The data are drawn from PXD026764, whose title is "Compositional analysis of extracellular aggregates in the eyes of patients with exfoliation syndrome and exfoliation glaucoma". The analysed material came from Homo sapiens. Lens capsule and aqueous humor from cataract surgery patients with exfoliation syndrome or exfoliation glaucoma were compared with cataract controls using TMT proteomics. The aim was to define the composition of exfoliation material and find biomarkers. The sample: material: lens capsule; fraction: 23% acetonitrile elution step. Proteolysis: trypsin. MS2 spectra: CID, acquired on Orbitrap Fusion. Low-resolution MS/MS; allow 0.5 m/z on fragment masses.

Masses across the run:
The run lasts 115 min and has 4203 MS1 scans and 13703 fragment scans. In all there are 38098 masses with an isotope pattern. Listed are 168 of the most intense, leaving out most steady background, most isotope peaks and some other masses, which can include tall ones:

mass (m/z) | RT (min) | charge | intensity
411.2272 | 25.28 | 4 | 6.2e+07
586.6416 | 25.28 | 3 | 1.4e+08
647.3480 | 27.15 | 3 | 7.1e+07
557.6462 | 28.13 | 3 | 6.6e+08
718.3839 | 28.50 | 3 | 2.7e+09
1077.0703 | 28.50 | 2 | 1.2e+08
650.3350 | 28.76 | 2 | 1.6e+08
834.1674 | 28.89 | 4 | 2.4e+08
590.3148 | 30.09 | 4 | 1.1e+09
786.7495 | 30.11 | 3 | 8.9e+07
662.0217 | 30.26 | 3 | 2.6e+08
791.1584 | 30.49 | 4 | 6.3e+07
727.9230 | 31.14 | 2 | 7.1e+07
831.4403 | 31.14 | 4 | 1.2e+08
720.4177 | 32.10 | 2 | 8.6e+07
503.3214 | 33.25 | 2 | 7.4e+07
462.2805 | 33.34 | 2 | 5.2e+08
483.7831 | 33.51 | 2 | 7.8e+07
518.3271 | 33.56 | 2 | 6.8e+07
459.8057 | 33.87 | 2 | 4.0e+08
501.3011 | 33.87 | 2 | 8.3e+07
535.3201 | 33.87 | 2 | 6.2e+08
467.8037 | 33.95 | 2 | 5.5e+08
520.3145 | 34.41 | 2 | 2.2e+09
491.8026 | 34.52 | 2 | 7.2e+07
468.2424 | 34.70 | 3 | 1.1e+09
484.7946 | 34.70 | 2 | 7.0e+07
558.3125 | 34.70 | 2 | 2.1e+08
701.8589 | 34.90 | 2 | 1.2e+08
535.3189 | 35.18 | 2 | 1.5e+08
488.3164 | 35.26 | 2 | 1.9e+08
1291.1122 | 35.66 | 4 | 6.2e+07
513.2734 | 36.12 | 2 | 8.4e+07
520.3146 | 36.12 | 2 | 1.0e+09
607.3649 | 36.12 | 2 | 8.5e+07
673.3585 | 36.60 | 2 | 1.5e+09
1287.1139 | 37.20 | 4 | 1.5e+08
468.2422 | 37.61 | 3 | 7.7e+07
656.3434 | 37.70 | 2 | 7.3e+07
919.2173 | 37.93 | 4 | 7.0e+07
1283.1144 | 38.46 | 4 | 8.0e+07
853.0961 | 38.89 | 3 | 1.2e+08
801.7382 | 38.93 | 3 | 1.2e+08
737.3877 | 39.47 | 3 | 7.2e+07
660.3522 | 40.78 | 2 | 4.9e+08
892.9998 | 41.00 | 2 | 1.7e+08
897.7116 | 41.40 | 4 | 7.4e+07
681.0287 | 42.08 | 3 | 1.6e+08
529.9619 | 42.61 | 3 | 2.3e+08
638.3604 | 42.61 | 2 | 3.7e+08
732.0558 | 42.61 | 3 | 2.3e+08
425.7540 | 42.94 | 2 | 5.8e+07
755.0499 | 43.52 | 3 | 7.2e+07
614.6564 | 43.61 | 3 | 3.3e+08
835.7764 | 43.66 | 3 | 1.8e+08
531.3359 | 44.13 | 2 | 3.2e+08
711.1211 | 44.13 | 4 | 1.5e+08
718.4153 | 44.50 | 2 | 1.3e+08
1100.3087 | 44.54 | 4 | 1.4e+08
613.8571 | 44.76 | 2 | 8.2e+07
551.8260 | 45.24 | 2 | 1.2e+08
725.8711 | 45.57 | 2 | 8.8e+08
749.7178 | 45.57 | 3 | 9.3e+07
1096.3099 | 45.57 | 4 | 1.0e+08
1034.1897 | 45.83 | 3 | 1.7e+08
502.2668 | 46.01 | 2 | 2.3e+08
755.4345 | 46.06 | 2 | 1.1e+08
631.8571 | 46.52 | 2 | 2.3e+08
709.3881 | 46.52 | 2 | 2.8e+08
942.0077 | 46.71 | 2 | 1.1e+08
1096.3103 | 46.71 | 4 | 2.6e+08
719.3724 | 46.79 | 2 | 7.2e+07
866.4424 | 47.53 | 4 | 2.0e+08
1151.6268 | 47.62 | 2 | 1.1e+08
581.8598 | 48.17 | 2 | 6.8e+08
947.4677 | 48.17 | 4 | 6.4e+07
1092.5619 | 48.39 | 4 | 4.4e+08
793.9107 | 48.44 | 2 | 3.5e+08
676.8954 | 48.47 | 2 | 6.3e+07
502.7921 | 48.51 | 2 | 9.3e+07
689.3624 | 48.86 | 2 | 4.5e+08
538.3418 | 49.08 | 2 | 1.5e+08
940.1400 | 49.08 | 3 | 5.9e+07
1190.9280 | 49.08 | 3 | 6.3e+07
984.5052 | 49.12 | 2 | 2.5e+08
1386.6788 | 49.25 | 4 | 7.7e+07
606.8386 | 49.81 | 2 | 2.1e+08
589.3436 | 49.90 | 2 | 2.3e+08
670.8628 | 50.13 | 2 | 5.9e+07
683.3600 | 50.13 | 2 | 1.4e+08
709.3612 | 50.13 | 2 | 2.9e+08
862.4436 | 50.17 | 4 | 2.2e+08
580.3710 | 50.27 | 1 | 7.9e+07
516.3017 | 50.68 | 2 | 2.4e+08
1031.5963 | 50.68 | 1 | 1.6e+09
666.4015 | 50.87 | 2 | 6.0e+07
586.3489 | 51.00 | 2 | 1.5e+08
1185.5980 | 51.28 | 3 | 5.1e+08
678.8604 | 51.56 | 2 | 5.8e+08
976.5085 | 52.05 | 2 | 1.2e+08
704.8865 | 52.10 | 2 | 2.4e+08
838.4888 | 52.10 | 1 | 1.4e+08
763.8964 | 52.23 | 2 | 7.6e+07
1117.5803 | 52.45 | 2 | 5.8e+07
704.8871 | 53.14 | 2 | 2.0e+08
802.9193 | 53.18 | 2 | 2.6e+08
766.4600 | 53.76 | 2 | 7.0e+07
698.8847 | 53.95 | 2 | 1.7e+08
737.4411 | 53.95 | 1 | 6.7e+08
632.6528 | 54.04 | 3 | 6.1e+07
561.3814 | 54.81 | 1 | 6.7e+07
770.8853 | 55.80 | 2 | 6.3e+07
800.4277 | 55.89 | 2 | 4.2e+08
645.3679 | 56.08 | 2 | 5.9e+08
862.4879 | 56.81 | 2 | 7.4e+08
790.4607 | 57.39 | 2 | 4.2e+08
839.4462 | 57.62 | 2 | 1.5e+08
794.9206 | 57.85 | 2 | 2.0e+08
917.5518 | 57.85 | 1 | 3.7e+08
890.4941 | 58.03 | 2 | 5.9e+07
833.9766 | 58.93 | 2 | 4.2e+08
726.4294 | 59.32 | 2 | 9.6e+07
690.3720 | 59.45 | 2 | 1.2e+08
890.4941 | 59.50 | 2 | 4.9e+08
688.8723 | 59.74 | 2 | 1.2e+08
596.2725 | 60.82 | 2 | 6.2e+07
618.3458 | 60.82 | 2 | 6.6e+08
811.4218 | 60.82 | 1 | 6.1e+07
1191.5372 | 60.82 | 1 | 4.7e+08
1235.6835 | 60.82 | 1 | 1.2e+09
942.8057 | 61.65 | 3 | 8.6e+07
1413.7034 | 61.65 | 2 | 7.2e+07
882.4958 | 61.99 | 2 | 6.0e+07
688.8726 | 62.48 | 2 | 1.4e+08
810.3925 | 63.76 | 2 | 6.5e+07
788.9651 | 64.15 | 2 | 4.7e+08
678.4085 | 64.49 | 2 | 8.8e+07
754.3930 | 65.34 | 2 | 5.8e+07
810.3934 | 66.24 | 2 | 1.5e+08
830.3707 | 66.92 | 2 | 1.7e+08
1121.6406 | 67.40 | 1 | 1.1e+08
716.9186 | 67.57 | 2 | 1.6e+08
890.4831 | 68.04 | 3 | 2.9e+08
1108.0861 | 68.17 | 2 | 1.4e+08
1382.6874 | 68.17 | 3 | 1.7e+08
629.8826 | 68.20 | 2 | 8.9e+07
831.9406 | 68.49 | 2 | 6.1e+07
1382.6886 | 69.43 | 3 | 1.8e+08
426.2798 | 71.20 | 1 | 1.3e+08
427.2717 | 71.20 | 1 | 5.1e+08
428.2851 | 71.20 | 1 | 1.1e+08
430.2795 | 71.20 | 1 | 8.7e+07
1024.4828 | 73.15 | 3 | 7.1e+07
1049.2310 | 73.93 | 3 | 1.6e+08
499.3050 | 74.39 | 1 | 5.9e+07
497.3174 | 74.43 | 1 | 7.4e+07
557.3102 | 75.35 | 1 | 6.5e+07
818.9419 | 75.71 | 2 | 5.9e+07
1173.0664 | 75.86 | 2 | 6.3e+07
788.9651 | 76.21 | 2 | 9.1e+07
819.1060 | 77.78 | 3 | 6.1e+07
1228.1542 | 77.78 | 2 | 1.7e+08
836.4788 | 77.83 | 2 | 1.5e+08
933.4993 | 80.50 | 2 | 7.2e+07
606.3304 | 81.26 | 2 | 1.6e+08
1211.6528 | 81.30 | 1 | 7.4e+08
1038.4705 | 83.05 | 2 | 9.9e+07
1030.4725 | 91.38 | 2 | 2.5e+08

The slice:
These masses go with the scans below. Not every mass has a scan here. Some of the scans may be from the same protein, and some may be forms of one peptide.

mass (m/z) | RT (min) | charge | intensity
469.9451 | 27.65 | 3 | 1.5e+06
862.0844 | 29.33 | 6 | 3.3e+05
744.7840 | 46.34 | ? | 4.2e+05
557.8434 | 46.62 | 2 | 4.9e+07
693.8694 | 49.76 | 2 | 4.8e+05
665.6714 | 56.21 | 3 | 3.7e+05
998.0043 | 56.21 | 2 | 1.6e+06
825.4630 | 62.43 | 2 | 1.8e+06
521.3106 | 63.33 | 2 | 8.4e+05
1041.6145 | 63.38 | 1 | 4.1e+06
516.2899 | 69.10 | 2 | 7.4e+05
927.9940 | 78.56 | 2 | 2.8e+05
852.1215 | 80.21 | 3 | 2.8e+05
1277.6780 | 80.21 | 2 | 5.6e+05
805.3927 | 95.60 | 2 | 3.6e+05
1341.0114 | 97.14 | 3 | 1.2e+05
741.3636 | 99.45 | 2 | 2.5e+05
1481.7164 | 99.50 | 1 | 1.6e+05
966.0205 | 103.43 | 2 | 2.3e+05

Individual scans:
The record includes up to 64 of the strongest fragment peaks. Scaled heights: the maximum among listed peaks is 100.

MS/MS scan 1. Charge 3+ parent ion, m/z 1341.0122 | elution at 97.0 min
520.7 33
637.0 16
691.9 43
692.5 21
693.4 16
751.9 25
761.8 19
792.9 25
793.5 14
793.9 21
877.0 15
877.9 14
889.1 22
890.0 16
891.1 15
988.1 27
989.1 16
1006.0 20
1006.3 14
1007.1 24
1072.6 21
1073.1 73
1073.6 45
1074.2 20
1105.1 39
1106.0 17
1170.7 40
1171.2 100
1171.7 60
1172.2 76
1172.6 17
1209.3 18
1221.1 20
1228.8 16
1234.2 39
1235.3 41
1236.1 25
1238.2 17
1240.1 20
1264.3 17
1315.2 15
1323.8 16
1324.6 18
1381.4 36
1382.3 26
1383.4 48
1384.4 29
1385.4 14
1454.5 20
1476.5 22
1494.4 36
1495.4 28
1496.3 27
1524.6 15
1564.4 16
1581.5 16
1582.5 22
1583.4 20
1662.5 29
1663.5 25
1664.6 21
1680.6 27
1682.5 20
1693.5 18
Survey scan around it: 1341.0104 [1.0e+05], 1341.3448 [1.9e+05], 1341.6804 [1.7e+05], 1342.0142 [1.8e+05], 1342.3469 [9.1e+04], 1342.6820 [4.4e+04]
Identified fragments: [(637.0, "y3 +FNK(tmt)"), (751.9, "y4 +D"), (889.1, "y5 +H"), (1383.4, "y10"), (1073.1, "y17²⁺"), (1171.2, "y19²⁺ +PV"), (1264.3, "y21²⁺ +SV"), (877.0, "b5"), (1105.1, "b7 +EV"), (1234.2, "b8 +E"), (1381.4, "b9 +F"), (1494.4, "b10 +I"), (1581.5, "b11 +S"), (1680.6, "b12 +V"), (1682.5, "y13-H2O"), (1662.5, "b12-H2O"), (1209.3, "b19-H2O²⁺"), (988.1, "b6-H2O or y6"), (1106.0, "b7 iso1"), (1382.3, "b9 iso1"), (1384.4, "y10 iso1"), (1495.4, "b10 iso1"), (1663.5, "b12-H2O iso1")]
Candidate: (tmt)-IFEEEEVEFISVPVPEFADSDPANIVHDFNK(tmt) (high)
From: Integral membrane protein 2B (ITM2B, Q9Y287)

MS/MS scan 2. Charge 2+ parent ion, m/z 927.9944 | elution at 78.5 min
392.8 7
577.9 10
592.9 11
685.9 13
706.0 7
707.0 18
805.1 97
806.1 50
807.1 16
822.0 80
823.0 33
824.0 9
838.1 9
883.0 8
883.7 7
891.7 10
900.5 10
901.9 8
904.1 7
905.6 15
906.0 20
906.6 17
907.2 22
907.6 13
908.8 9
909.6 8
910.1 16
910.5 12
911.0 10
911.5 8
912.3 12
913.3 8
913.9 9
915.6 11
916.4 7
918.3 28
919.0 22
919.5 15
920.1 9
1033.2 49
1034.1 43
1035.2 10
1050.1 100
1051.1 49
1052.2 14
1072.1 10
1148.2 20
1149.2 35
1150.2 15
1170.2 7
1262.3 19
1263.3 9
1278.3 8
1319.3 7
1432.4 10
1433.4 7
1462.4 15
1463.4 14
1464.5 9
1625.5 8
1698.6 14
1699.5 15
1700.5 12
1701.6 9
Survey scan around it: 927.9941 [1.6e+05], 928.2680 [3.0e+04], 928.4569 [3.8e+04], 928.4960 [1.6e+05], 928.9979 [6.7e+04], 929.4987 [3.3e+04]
Identified fragments: [(592.9, "y5"), (706.0, "y6 +I"), (805.1, "y7 +V"), (1033.2, "y9 +ID"), (1148.2, "y10 +D"), (1462.4, "y13 +GQE"), (392.8, "b1 +(tmt)-Y"), (577.9, "b3 +GQ"), (707.0, "b4 +E"), (822.0, "b5 +D"), (1050.1, "b7 +ID"), (1149.2, "b8 +V"), (1262.3, "b9 +I"), (1319.3, "b10 +G"), (1432.4, "b11 +L"), (907.2, "a6"), (806.1, "y7 iso1"), (823.0, "b5 iso1"), (1051.1, "b7 iso1"), (1150.2, "b8 iso1"), (1263.3, "b9 iso1"), (1433.4, "b11 iso1"), (1463.4, "y13 iso1")]
Candidate: (tmt)-YGQEDIDVIGLTFR (high)
From: S-arrestin (SAG, P10523)

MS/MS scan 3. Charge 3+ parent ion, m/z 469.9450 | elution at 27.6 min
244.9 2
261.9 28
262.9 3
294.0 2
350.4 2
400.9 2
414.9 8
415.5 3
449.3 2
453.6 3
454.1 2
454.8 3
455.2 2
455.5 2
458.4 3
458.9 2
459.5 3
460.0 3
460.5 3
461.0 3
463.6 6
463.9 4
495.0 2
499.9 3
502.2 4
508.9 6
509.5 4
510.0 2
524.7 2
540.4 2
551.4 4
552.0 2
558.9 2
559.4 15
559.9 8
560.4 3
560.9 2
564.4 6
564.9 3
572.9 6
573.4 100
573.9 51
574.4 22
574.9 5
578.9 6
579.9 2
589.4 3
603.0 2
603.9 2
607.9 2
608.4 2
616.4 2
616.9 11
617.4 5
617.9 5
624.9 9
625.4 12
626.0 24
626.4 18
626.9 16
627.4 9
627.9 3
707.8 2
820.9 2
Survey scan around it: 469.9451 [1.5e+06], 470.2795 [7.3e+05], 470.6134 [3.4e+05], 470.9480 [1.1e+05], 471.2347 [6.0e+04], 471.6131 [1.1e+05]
Identified fragments: [(261.9, "y2 +SR"), (458.9, "b4²⁺"), (509.5, "b5²⁺ +T"), (573.4, "b6²⁺ +E"), (617.4, "b7²⁺ +S"), (559.4, "a1")]
Candidate: (tmt)-K(tmt)LESTESR (medium)
From: Prelamin-A/C (LMNA, P02545), if the peptide is right

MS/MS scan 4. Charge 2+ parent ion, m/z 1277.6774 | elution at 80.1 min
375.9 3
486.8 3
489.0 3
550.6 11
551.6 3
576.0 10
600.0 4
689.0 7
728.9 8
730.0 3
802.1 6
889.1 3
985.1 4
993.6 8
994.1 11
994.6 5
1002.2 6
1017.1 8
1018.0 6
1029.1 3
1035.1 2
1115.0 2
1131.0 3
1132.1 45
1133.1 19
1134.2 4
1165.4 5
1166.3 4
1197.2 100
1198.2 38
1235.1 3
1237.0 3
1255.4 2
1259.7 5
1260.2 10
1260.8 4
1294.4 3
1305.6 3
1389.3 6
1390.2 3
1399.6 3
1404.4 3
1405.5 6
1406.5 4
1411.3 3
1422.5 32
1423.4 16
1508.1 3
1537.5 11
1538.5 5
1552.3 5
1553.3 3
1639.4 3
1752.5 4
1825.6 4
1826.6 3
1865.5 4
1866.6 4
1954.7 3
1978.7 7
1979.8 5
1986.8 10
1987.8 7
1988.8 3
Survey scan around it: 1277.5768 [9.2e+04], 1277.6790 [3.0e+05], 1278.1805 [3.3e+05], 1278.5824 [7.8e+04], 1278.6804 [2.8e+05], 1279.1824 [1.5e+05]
Identified fragments: [(375.9, "y1 +K(tmt)"), (489.0, "y2 +I"), (576.0, "y3 +S"), (689.0, "y4 +L"), (802.1, "y5 +L"), (1002.2, "y7 +SL"), (1165.4, "y8 +Y"), (1294.4, "y9 +E"), (1422.5, "y10 +Q"), (1537.5, "y11 +N(deam)"), (1825.6, "y13 +C(cam)Q"), (1954.7, "y14 +E"), (486.8, "b2 +(tmt)-QE"), (600.0, "b3 +I"), (728.9, "b4 +E"), (889.1, "b5 +C(cam)"), (1017.1, "b6 +Q"), (1132.1, "b7 +N(deam)"), (1260.2, "b8 +Q"), (1389.3, "b9 +E"), (1552.3, "b10 +Y"), (1639.4, "b11 +S"), (1752.5, "b12 +L"), (1865.5, "b13 +L"), (1978.7, "b14 +L"), (1404.4, "y10-H2O"), (1405.5, "y10-NH3"), (1115.0, "b7-NH3"), (730.0, "b4 iso1"), (1018.0, "b6 iso1"), (1133.1, "b7 iso1"), (1166.3, "y8 iso1"), (1390.2, "b9 iso1"), (1406.5, "y10-NH3 iso1"), (1423.4, "y10 iso1"), (1538.5, "y11 iso1"), (1553.3, "b10 iso1"), (1826.6, "y13 iso1"), (1866.6, "b13 iso1"), (1979.8, "b14 iso1")]
Candidate: (tmt)-QEIEC(cam)QN(deam)QEYSLLLSIK(tmt) (fairly high); (tmt)-QEIEC(cam)QNQ(deam)EYSLLLSIK(tmt) (very low)
Too few site-determining ions to place the modification firmly.
From: Keratin, type I cytoskeletal 9 (KRT9, P35527) (or a close relative), a common contaminant

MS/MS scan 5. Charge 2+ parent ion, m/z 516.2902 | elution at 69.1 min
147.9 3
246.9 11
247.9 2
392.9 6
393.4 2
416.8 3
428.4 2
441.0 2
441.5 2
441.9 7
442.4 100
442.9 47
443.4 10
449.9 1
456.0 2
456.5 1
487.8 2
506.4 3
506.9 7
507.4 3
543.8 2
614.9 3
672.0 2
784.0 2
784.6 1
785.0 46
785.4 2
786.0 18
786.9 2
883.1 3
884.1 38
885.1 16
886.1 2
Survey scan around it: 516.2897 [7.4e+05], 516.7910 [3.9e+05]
Identified fragments: [(147.9, "y1 +E"), (246.9, "y2 +V"), (416.8, "y4 +GL"), (614.9, "b3 +(tmt)-QWA"), (672.0, "b4 +G"), (785.0, "b5 +L"), (884.1, "b6 +V"), (506.9, "prec-H2O²⁺"), (885.1, "b6 iso1")]
Candidate: (tmt)-QWAGLVE (very low)
From: Apolipoprotein E (APOE, P02649), if the peptide is right

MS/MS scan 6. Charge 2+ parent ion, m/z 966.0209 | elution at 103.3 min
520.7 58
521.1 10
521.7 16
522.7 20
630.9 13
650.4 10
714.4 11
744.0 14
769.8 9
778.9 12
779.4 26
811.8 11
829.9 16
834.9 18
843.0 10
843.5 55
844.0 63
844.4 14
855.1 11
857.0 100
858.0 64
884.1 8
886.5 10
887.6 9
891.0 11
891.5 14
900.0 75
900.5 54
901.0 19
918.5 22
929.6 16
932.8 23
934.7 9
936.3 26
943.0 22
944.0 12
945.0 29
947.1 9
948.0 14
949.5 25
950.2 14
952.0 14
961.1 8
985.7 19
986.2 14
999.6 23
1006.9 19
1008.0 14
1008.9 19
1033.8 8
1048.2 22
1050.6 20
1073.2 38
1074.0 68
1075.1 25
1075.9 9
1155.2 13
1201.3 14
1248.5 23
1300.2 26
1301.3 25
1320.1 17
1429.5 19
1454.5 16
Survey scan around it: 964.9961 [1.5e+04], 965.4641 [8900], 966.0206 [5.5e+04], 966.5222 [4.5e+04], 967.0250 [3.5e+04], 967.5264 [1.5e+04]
Identified fragments: [(630.9, "y5"), (744.0, "b4"), (857.0, "b5 +L"), (1073.2, "b7 +SE"), (1201.3, "b8 +Q")]
Candidate: (tmt)-WVQTLSEQVQEELL (low)
From: Apolipoprotein E (APOE, P02649), if the peptide is right

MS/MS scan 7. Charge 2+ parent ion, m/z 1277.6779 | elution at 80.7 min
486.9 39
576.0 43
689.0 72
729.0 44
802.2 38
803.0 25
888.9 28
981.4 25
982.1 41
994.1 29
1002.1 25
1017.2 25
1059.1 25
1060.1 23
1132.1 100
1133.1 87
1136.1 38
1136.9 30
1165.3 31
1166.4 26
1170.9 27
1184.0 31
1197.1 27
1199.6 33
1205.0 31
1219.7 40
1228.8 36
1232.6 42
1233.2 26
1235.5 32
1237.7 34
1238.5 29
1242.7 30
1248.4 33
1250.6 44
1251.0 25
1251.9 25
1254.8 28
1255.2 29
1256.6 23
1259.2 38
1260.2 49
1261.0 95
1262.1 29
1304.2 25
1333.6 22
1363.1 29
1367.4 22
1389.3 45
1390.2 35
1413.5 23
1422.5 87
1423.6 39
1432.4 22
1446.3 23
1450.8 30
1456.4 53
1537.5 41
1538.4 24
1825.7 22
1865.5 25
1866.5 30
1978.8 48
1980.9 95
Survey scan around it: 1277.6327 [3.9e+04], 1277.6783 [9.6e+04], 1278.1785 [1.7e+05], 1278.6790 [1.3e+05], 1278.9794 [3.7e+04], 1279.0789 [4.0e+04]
The same precursor as scan 4. Recurring here: scan 4's b14, y3, y4, y5, y8, y10, y11 and y13.
Identified fragments: [(576.0, "y3 +SIK(tmt)"), (689.0, "y4 +L"), (802.2, "y5 +L"), (1165.3, "y8 +YSL"), (1422.5, "y10 +QE"), (1537.5, "y11 +N(deam)"), (1825.7, "y13 +C(cam)Q"), (486.9, "b2 +(tmt)-QE"), (729.0, "b4 +IE"), (1017.2, "b6 +C(cam)Q"), (1132.1, "b7 +N(deam)"), (1260.2, "b8 +Q"), (1389.3, "b9 +E"), (1865.5, "b13"), (1978.8, "b14 +L"), (1133.1, "b7 iso1"), (1166.4, "y8 iso1"), (1390.2, "b9 iso1"), (1423.6, "y10 iso1"), (1538.4, "y11 iso1"), (1866.5, "b13 iso1")]
Candidate: (tmt)-QEIEC(cam)QN(deam)QEYSLLLSIK(tmt) (fairly high); (tmt)-QEIEC(cam)QNQ(deam)EYSLLLSIK(tmt) (very low)
Too few site-determining ions to place the modification firmly.
From: Keratin, type I cytoskeletal 9 (KRT9, P35527) (or a close relative), a common contaminant

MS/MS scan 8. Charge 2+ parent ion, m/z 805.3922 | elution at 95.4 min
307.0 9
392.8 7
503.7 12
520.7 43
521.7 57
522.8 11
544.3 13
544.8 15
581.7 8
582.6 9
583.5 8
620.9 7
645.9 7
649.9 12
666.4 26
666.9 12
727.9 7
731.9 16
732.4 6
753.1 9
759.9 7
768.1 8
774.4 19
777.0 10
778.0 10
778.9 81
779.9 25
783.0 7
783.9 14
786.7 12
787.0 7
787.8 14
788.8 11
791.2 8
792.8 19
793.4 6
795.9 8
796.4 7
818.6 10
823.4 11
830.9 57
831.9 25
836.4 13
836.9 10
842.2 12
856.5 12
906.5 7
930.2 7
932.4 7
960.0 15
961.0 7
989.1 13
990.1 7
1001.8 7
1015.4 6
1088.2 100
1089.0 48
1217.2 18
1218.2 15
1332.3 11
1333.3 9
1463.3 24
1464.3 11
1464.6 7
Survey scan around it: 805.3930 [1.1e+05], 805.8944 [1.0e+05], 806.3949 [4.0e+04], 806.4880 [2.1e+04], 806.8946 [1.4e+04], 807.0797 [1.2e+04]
Identified fragments: [(392.8, "y3 +DMQ"), (521.7, "y4 +E"), (620.9, "y5 +V"), (830.9, "y7 +PL"), (960.0, "y8 +E"), (649.9, "b3 +(tmt)-SWF"), (778.9, "b4 +E"), (989.1, "b6 +PL"), (1088.2, "b7 +V"), (1217.2, "b8 +E"), (1332.3, "b9 +D"), (1463.3, "b10 +M"), (503.7, "y4-H2O"), (522.8, "y4 iso1"), (779.9, "b4 iso1"), (831.9, "y7 iso1"), (961.0, "y8 iso1"), (990.1, "b6 iso1"), (1089.0, "b7 iso1"), (1218.2, "b8 iso1"), (1333.3, "b9 iso1"), (1464.3, "b10 iso1")]
Candidate: (tmt)-SWFEPLVEDMQ (high)
From: Apolipoprotein E (APOE, P02649)

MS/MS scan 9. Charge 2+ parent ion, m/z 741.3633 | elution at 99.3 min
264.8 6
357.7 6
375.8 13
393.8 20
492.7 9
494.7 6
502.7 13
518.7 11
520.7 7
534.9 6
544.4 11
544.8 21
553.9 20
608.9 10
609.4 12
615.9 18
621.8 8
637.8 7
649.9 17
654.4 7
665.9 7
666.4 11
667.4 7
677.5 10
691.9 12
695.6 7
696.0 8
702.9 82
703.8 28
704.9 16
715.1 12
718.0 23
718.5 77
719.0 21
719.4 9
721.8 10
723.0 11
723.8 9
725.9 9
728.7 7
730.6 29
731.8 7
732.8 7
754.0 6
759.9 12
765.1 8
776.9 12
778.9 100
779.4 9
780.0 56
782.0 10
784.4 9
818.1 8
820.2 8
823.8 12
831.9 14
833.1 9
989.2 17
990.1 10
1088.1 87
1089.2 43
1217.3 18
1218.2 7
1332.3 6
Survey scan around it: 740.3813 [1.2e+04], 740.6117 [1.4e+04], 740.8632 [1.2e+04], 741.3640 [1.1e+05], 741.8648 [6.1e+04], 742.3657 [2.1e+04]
Relative to scan 8, this peptide measures about 128.06 Da lighter. Recurring here: that scan's b3, b4, b6, b7, b8 and b9. Shifted by that mass: scan 8's y3 to 264.8 (y2 here), y4 to 393.8 (y3 here), y5 to 492.7 (y4 here), y7 to 702.9 (y6 here), y8 to 831.9 (y7 here).
Identified fragments: [(264.8, "y2 +DM"), (393.8, "y3 +E"), (492.7, "y4 +V"), (702.9, "y6 +PL"), (831.9, "y7 +E"), (649.9, "b3 +(tmt)-SWF"), (778.9, "b4 +E"), (989.2, "b6 +PL"), (1088.1, "b7 +V"), (1217.3, "b8 +E"), (1332.3, "b9 +D"), (375.8, "y3-H2O"), (703.8, "y6 iso1"), (833.1, "y7 iso1"), (990.1, "b6 iso1"), (1089.2, "b7 iso1"), (1218.2, "b8 iso1")]
Candidate: (tmt)-SWFEPLVEDM (high)
From: Apolipoprotein E (APOE, P02649)

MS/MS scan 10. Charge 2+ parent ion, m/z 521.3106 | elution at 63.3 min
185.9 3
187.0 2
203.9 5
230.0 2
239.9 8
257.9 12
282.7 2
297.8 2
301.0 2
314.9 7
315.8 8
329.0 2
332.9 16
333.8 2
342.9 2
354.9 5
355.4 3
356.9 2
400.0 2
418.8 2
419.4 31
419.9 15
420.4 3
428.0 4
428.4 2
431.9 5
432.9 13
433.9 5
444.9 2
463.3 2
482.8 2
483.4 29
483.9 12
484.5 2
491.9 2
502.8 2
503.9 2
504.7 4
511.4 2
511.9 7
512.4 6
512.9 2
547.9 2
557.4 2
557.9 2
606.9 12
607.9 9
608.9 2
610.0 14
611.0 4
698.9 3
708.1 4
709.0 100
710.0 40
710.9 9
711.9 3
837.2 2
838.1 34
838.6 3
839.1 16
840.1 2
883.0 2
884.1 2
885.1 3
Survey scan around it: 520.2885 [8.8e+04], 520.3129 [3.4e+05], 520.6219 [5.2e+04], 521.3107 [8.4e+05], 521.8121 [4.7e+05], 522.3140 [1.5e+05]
Identified fragments: [(203.9, "y2 +QG"), (332.9, "y3 +E"), (431.9, "y4 +V"), (698.9, "y7 +GPL"), (342.9, "b1 +(tmt)-L"), (610.0, "b4 +GPL"), (709.0, "b5 +V"), (838.1, "b6 +E"), (315.8, "y3-NH3"), (611.0, "b4 iso1"), (710.0, "b5 iso1")]
Candidate: (tmt)-LGPLVEQG (fairly high)
From: Apolipoprotein E (APOE, P02649)

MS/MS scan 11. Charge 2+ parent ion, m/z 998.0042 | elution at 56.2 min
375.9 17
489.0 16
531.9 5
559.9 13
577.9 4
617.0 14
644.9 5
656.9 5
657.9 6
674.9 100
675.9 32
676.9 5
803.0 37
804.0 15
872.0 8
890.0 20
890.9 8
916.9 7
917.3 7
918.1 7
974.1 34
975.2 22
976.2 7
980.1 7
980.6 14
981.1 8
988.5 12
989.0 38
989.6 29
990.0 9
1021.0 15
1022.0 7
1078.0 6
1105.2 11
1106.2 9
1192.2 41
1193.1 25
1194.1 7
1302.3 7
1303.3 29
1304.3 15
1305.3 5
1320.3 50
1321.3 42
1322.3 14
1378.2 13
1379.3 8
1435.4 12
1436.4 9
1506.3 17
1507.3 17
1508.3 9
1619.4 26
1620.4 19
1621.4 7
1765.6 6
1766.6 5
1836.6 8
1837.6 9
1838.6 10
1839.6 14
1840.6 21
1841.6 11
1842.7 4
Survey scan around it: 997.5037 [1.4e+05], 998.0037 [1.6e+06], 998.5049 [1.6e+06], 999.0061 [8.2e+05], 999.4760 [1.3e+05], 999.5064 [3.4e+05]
Identified fragments: [(375.9, "y1 +K(tmt)"), (489.0, "y2 +I"), (617.0, "y3 +Q"), (917.3, "y5 +NW"), (974.1, "y6 +G"), (1105.2, "y7 +M"), (1320.3, "y9 +QS"), (1435.4, "y10 +D"), (559.9, "b3 +(tmt)-SNE"), (674.9, "b4 +D"), (803.0, "b5 +Q"), (890.0, "b6 +S"), (1021.0, "b7 +M"), (1078.0, "b8 +G"), (1378.2, "b10 +NW"), (1506.3, "b11 +Q"), (1619.4, "b12 +I"), (1302.3, "y9-H2O"), (1303.3, "y9-NH3"), (656.9, "b4-H2O"), (657.9, "b4-NH3"), (872.0, "b6-H2O"), (531.9, "a3"), (1192.2, "y8 or b9"), (989.0, "prec-H2O²⁺"), (989.6, "prec-NH3²⁺"), (675.9, "b4 iso1"), (804.0, "b5 iso1"), (890.9, "b6 iso1"), (975.2, "y6 iso1"), (1022.0, "b7 iso1"), (1106.2, "y7 iso1"), (1304.3, "y9-NH3 iso1"), (1321.3, "y9 iso1"), (1379.3, "b10 iso1"), (1436.4, "y10 iso1"), (1507.3, "b11 iso1"), (1620.4, "b12 iso1")]
Candidate: (tmt)-SNEDQSMGNWQIK(tmt) (high)
From: Prelamin-A/C (LMNA, P02545)

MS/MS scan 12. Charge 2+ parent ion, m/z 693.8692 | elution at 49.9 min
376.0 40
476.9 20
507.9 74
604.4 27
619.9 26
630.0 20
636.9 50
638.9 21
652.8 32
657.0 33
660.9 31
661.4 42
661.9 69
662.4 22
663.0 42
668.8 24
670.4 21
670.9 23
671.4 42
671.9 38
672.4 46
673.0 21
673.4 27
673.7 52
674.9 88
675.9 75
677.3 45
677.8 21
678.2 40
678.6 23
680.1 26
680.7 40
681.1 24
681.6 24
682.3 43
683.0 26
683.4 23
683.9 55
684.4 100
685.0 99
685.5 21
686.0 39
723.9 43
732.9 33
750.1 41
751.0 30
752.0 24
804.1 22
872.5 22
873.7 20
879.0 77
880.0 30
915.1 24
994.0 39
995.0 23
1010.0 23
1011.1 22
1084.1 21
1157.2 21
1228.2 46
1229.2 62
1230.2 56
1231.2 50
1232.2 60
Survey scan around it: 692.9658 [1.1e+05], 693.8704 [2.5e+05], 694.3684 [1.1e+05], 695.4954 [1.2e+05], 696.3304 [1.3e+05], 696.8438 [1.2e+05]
Identified fragments: [(376.0, "y1 +K(tmt)"), (476.9, "y2 +T"), (750.1, "y4 +SW"), (879.0, "y5 +E"), (507.9, "b2 +(tmt)-YD"), (636.9, "b3 +E"), (1011.1, "b6 +SWT"), (619.9, "b3-NH3"), (684.4, "prec-H2O²⁺"), (880.0, "y5 iso1")]
Candidate: (tmt)-YDESWTK(tmt) (fairly high)
From: Leucine-rich repeat LGI family member 2 (LGI2, Q8N0V4)

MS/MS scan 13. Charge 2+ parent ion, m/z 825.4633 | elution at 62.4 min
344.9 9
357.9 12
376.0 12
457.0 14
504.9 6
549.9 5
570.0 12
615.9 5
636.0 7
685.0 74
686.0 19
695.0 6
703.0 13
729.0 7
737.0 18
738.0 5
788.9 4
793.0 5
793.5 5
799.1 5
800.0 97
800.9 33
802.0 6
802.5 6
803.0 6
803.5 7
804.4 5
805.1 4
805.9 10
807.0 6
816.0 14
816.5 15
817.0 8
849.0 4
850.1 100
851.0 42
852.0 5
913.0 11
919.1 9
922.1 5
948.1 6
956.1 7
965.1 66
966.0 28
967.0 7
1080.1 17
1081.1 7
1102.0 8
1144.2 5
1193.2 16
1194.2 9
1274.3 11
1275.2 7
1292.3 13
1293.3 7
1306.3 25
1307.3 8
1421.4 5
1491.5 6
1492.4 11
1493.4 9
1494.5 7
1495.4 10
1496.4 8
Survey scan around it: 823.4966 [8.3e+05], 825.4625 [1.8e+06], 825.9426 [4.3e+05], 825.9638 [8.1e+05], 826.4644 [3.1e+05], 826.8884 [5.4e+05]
Identified fragments: [(376.0, "y1 +K(tmt)"), (504.9, "y2 +E"), (636.0, "y3 +M"), (737.0, "y4 +T"), (850.1, "y5 +L"), (965.1, "y6 +N(deam)"), (1080.1, "y7 +D"), (1193.2, "y8 +L"), (1292.3, "y9 +V"), (357.9, "b1 +(tmt)-Q"), (457.0, "b2 +V"), (570.0, "b3 +L"), (685.0, "b4 +D"), (800.0, "b5 +N(deam)"), (913.0, "b6 +L"), (1274.3, "b9 +TME"), (948.1, "y6-NH3"), (816.0, "prec-H2O²⁺"), (686.0, "b4 iso1"), (738.0, "y4 iso1"), (800.9, "b5 iso1"), (851.0, "y5 iso1"), (966.0, "y6 iso1"), (1081.1, "y7 iso1"), (1194.2, "y8 iso1"), (1293.3, "y9 iso1")]
Candidate: (tmt)-QVLDN(deam)LTMEK(tmt) (high)
From: Keratin, type I cytoskeletal 9 (KRT9, P35527) (or a close relative), a common contaminant

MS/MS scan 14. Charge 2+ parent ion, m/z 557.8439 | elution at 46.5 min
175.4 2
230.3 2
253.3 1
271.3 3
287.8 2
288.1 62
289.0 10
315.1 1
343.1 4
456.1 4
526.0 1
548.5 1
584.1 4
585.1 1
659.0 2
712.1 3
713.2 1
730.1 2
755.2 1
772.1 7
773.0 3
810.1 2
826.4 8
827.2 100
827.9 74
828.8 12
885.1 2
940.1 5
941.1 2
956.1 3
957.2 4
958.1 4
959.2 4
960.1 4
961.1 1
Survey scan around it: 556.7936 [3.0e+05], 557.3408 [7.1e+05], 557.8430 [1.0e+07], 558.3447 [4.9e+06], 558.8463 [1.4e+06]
Identified fragments: [(288.1, "y2 +IR"), (772.1, "y6"), (343.1, "b1 +(tmt)-I"), (456.1, "b2 +L"), (584.1, "b3 +Q"), (712.1, "b4 +Q"), (827.2, "b5 +D"), (940.1, "b6 +I"), (585.1, "b3 iso1"), (713.2, "b4 iso1"), (773.0, "y6 iso1"), (941.1, "b6 iso1")]
Candidate: (tmt)-ILQQDIR (high)
From: Protein Wnt-6 (WNT6, Q9Y6F9)

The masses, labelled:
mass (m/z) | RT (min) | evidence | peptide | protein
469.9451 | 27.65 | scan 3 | (tmt)-K(tmt)LESTESR (uncertain) | LMNA, if the peptide is right
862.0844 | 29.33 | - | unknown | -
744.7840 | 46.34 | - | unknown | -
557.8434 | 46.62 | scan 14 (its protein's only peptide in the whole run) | (tmt)-ILQQDIR | WNT6 (rests on one peptide)
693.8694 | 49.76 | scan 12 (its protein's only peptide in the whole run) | (tmt)-YDESWTK(tmt) | LGI2 (rests on one peptide)
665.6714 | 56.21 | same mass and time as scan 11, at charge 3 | (tmt)-SNEDQSMGNWQIK(tmt) | LMNA
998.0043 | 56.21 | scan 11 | (tmt)-SNEDQSMGNWQIK(tmt) | LMNA
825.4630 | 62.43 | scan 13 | (tmt)-QVLDN(deam)LTMEK(tmt) | KRT9 (or a close relative), a contaminant
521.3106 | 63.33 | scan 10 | (tmt)-LGPLVEQG | APOE
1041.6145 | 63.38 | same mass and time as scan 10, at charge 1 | (tmt)-LGPLVEQG | APOE
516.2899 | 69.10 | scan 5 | (tmt)-QWAGLVE (only a guess) | APOE, if the peptide is right
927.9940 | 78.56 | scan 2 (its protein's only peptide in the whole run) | (tmt)-YGQEDIDVIGLTFR | SAG (rests on one peptide)
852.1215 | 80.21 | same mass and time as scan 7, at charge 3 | (tmt)-QEIEC(cam)QN(deam)QEYSLLLSIK(tmt) (site uncertain) | KRT9 (or a close relative), a contaminant
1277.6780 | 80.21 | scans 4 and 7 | (tmt)-QEIEC(cam)QN(deam)QEYSLLLSIK(tmt) (site uncertain) | KRT9 (or a close relative), a contaminant
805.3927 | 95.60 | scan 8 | (tmt)-SWFEPLVEDMQ | APOE
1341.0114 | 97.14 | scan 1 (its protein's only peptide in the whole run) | (tmt)-IFEEEEVEFISVPVPEFADSDPANIVHDFNK(tmt) | ITM2B (rests on one peptide)
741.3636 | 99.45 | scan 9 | (tmt)-SWFEPLVEDM | APOE
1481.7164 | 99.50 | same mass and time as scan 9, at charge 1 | (tmt)-SWFEPLVEDM | APOE
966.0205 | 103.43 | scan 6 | (tmt)-WVQTLSEQVQEELL (uncertain) | APOE, if the peptide is right

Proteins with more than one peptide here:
- Scans 4, 7 and 13: 2 peptides of Keratin, type I cytoskeletal 9 (KRT9, P35527), a common contaminant. These scans cover residues 262-271 and 428-444 of its 623 residues.
- Scans 8, 9 and 10: 3 peptides of Apolipoprotein E (APOE, P02649). These scans cover residues 199-206 and 281-291 of its 317 residues. Scans 5 and 6 may belong here too.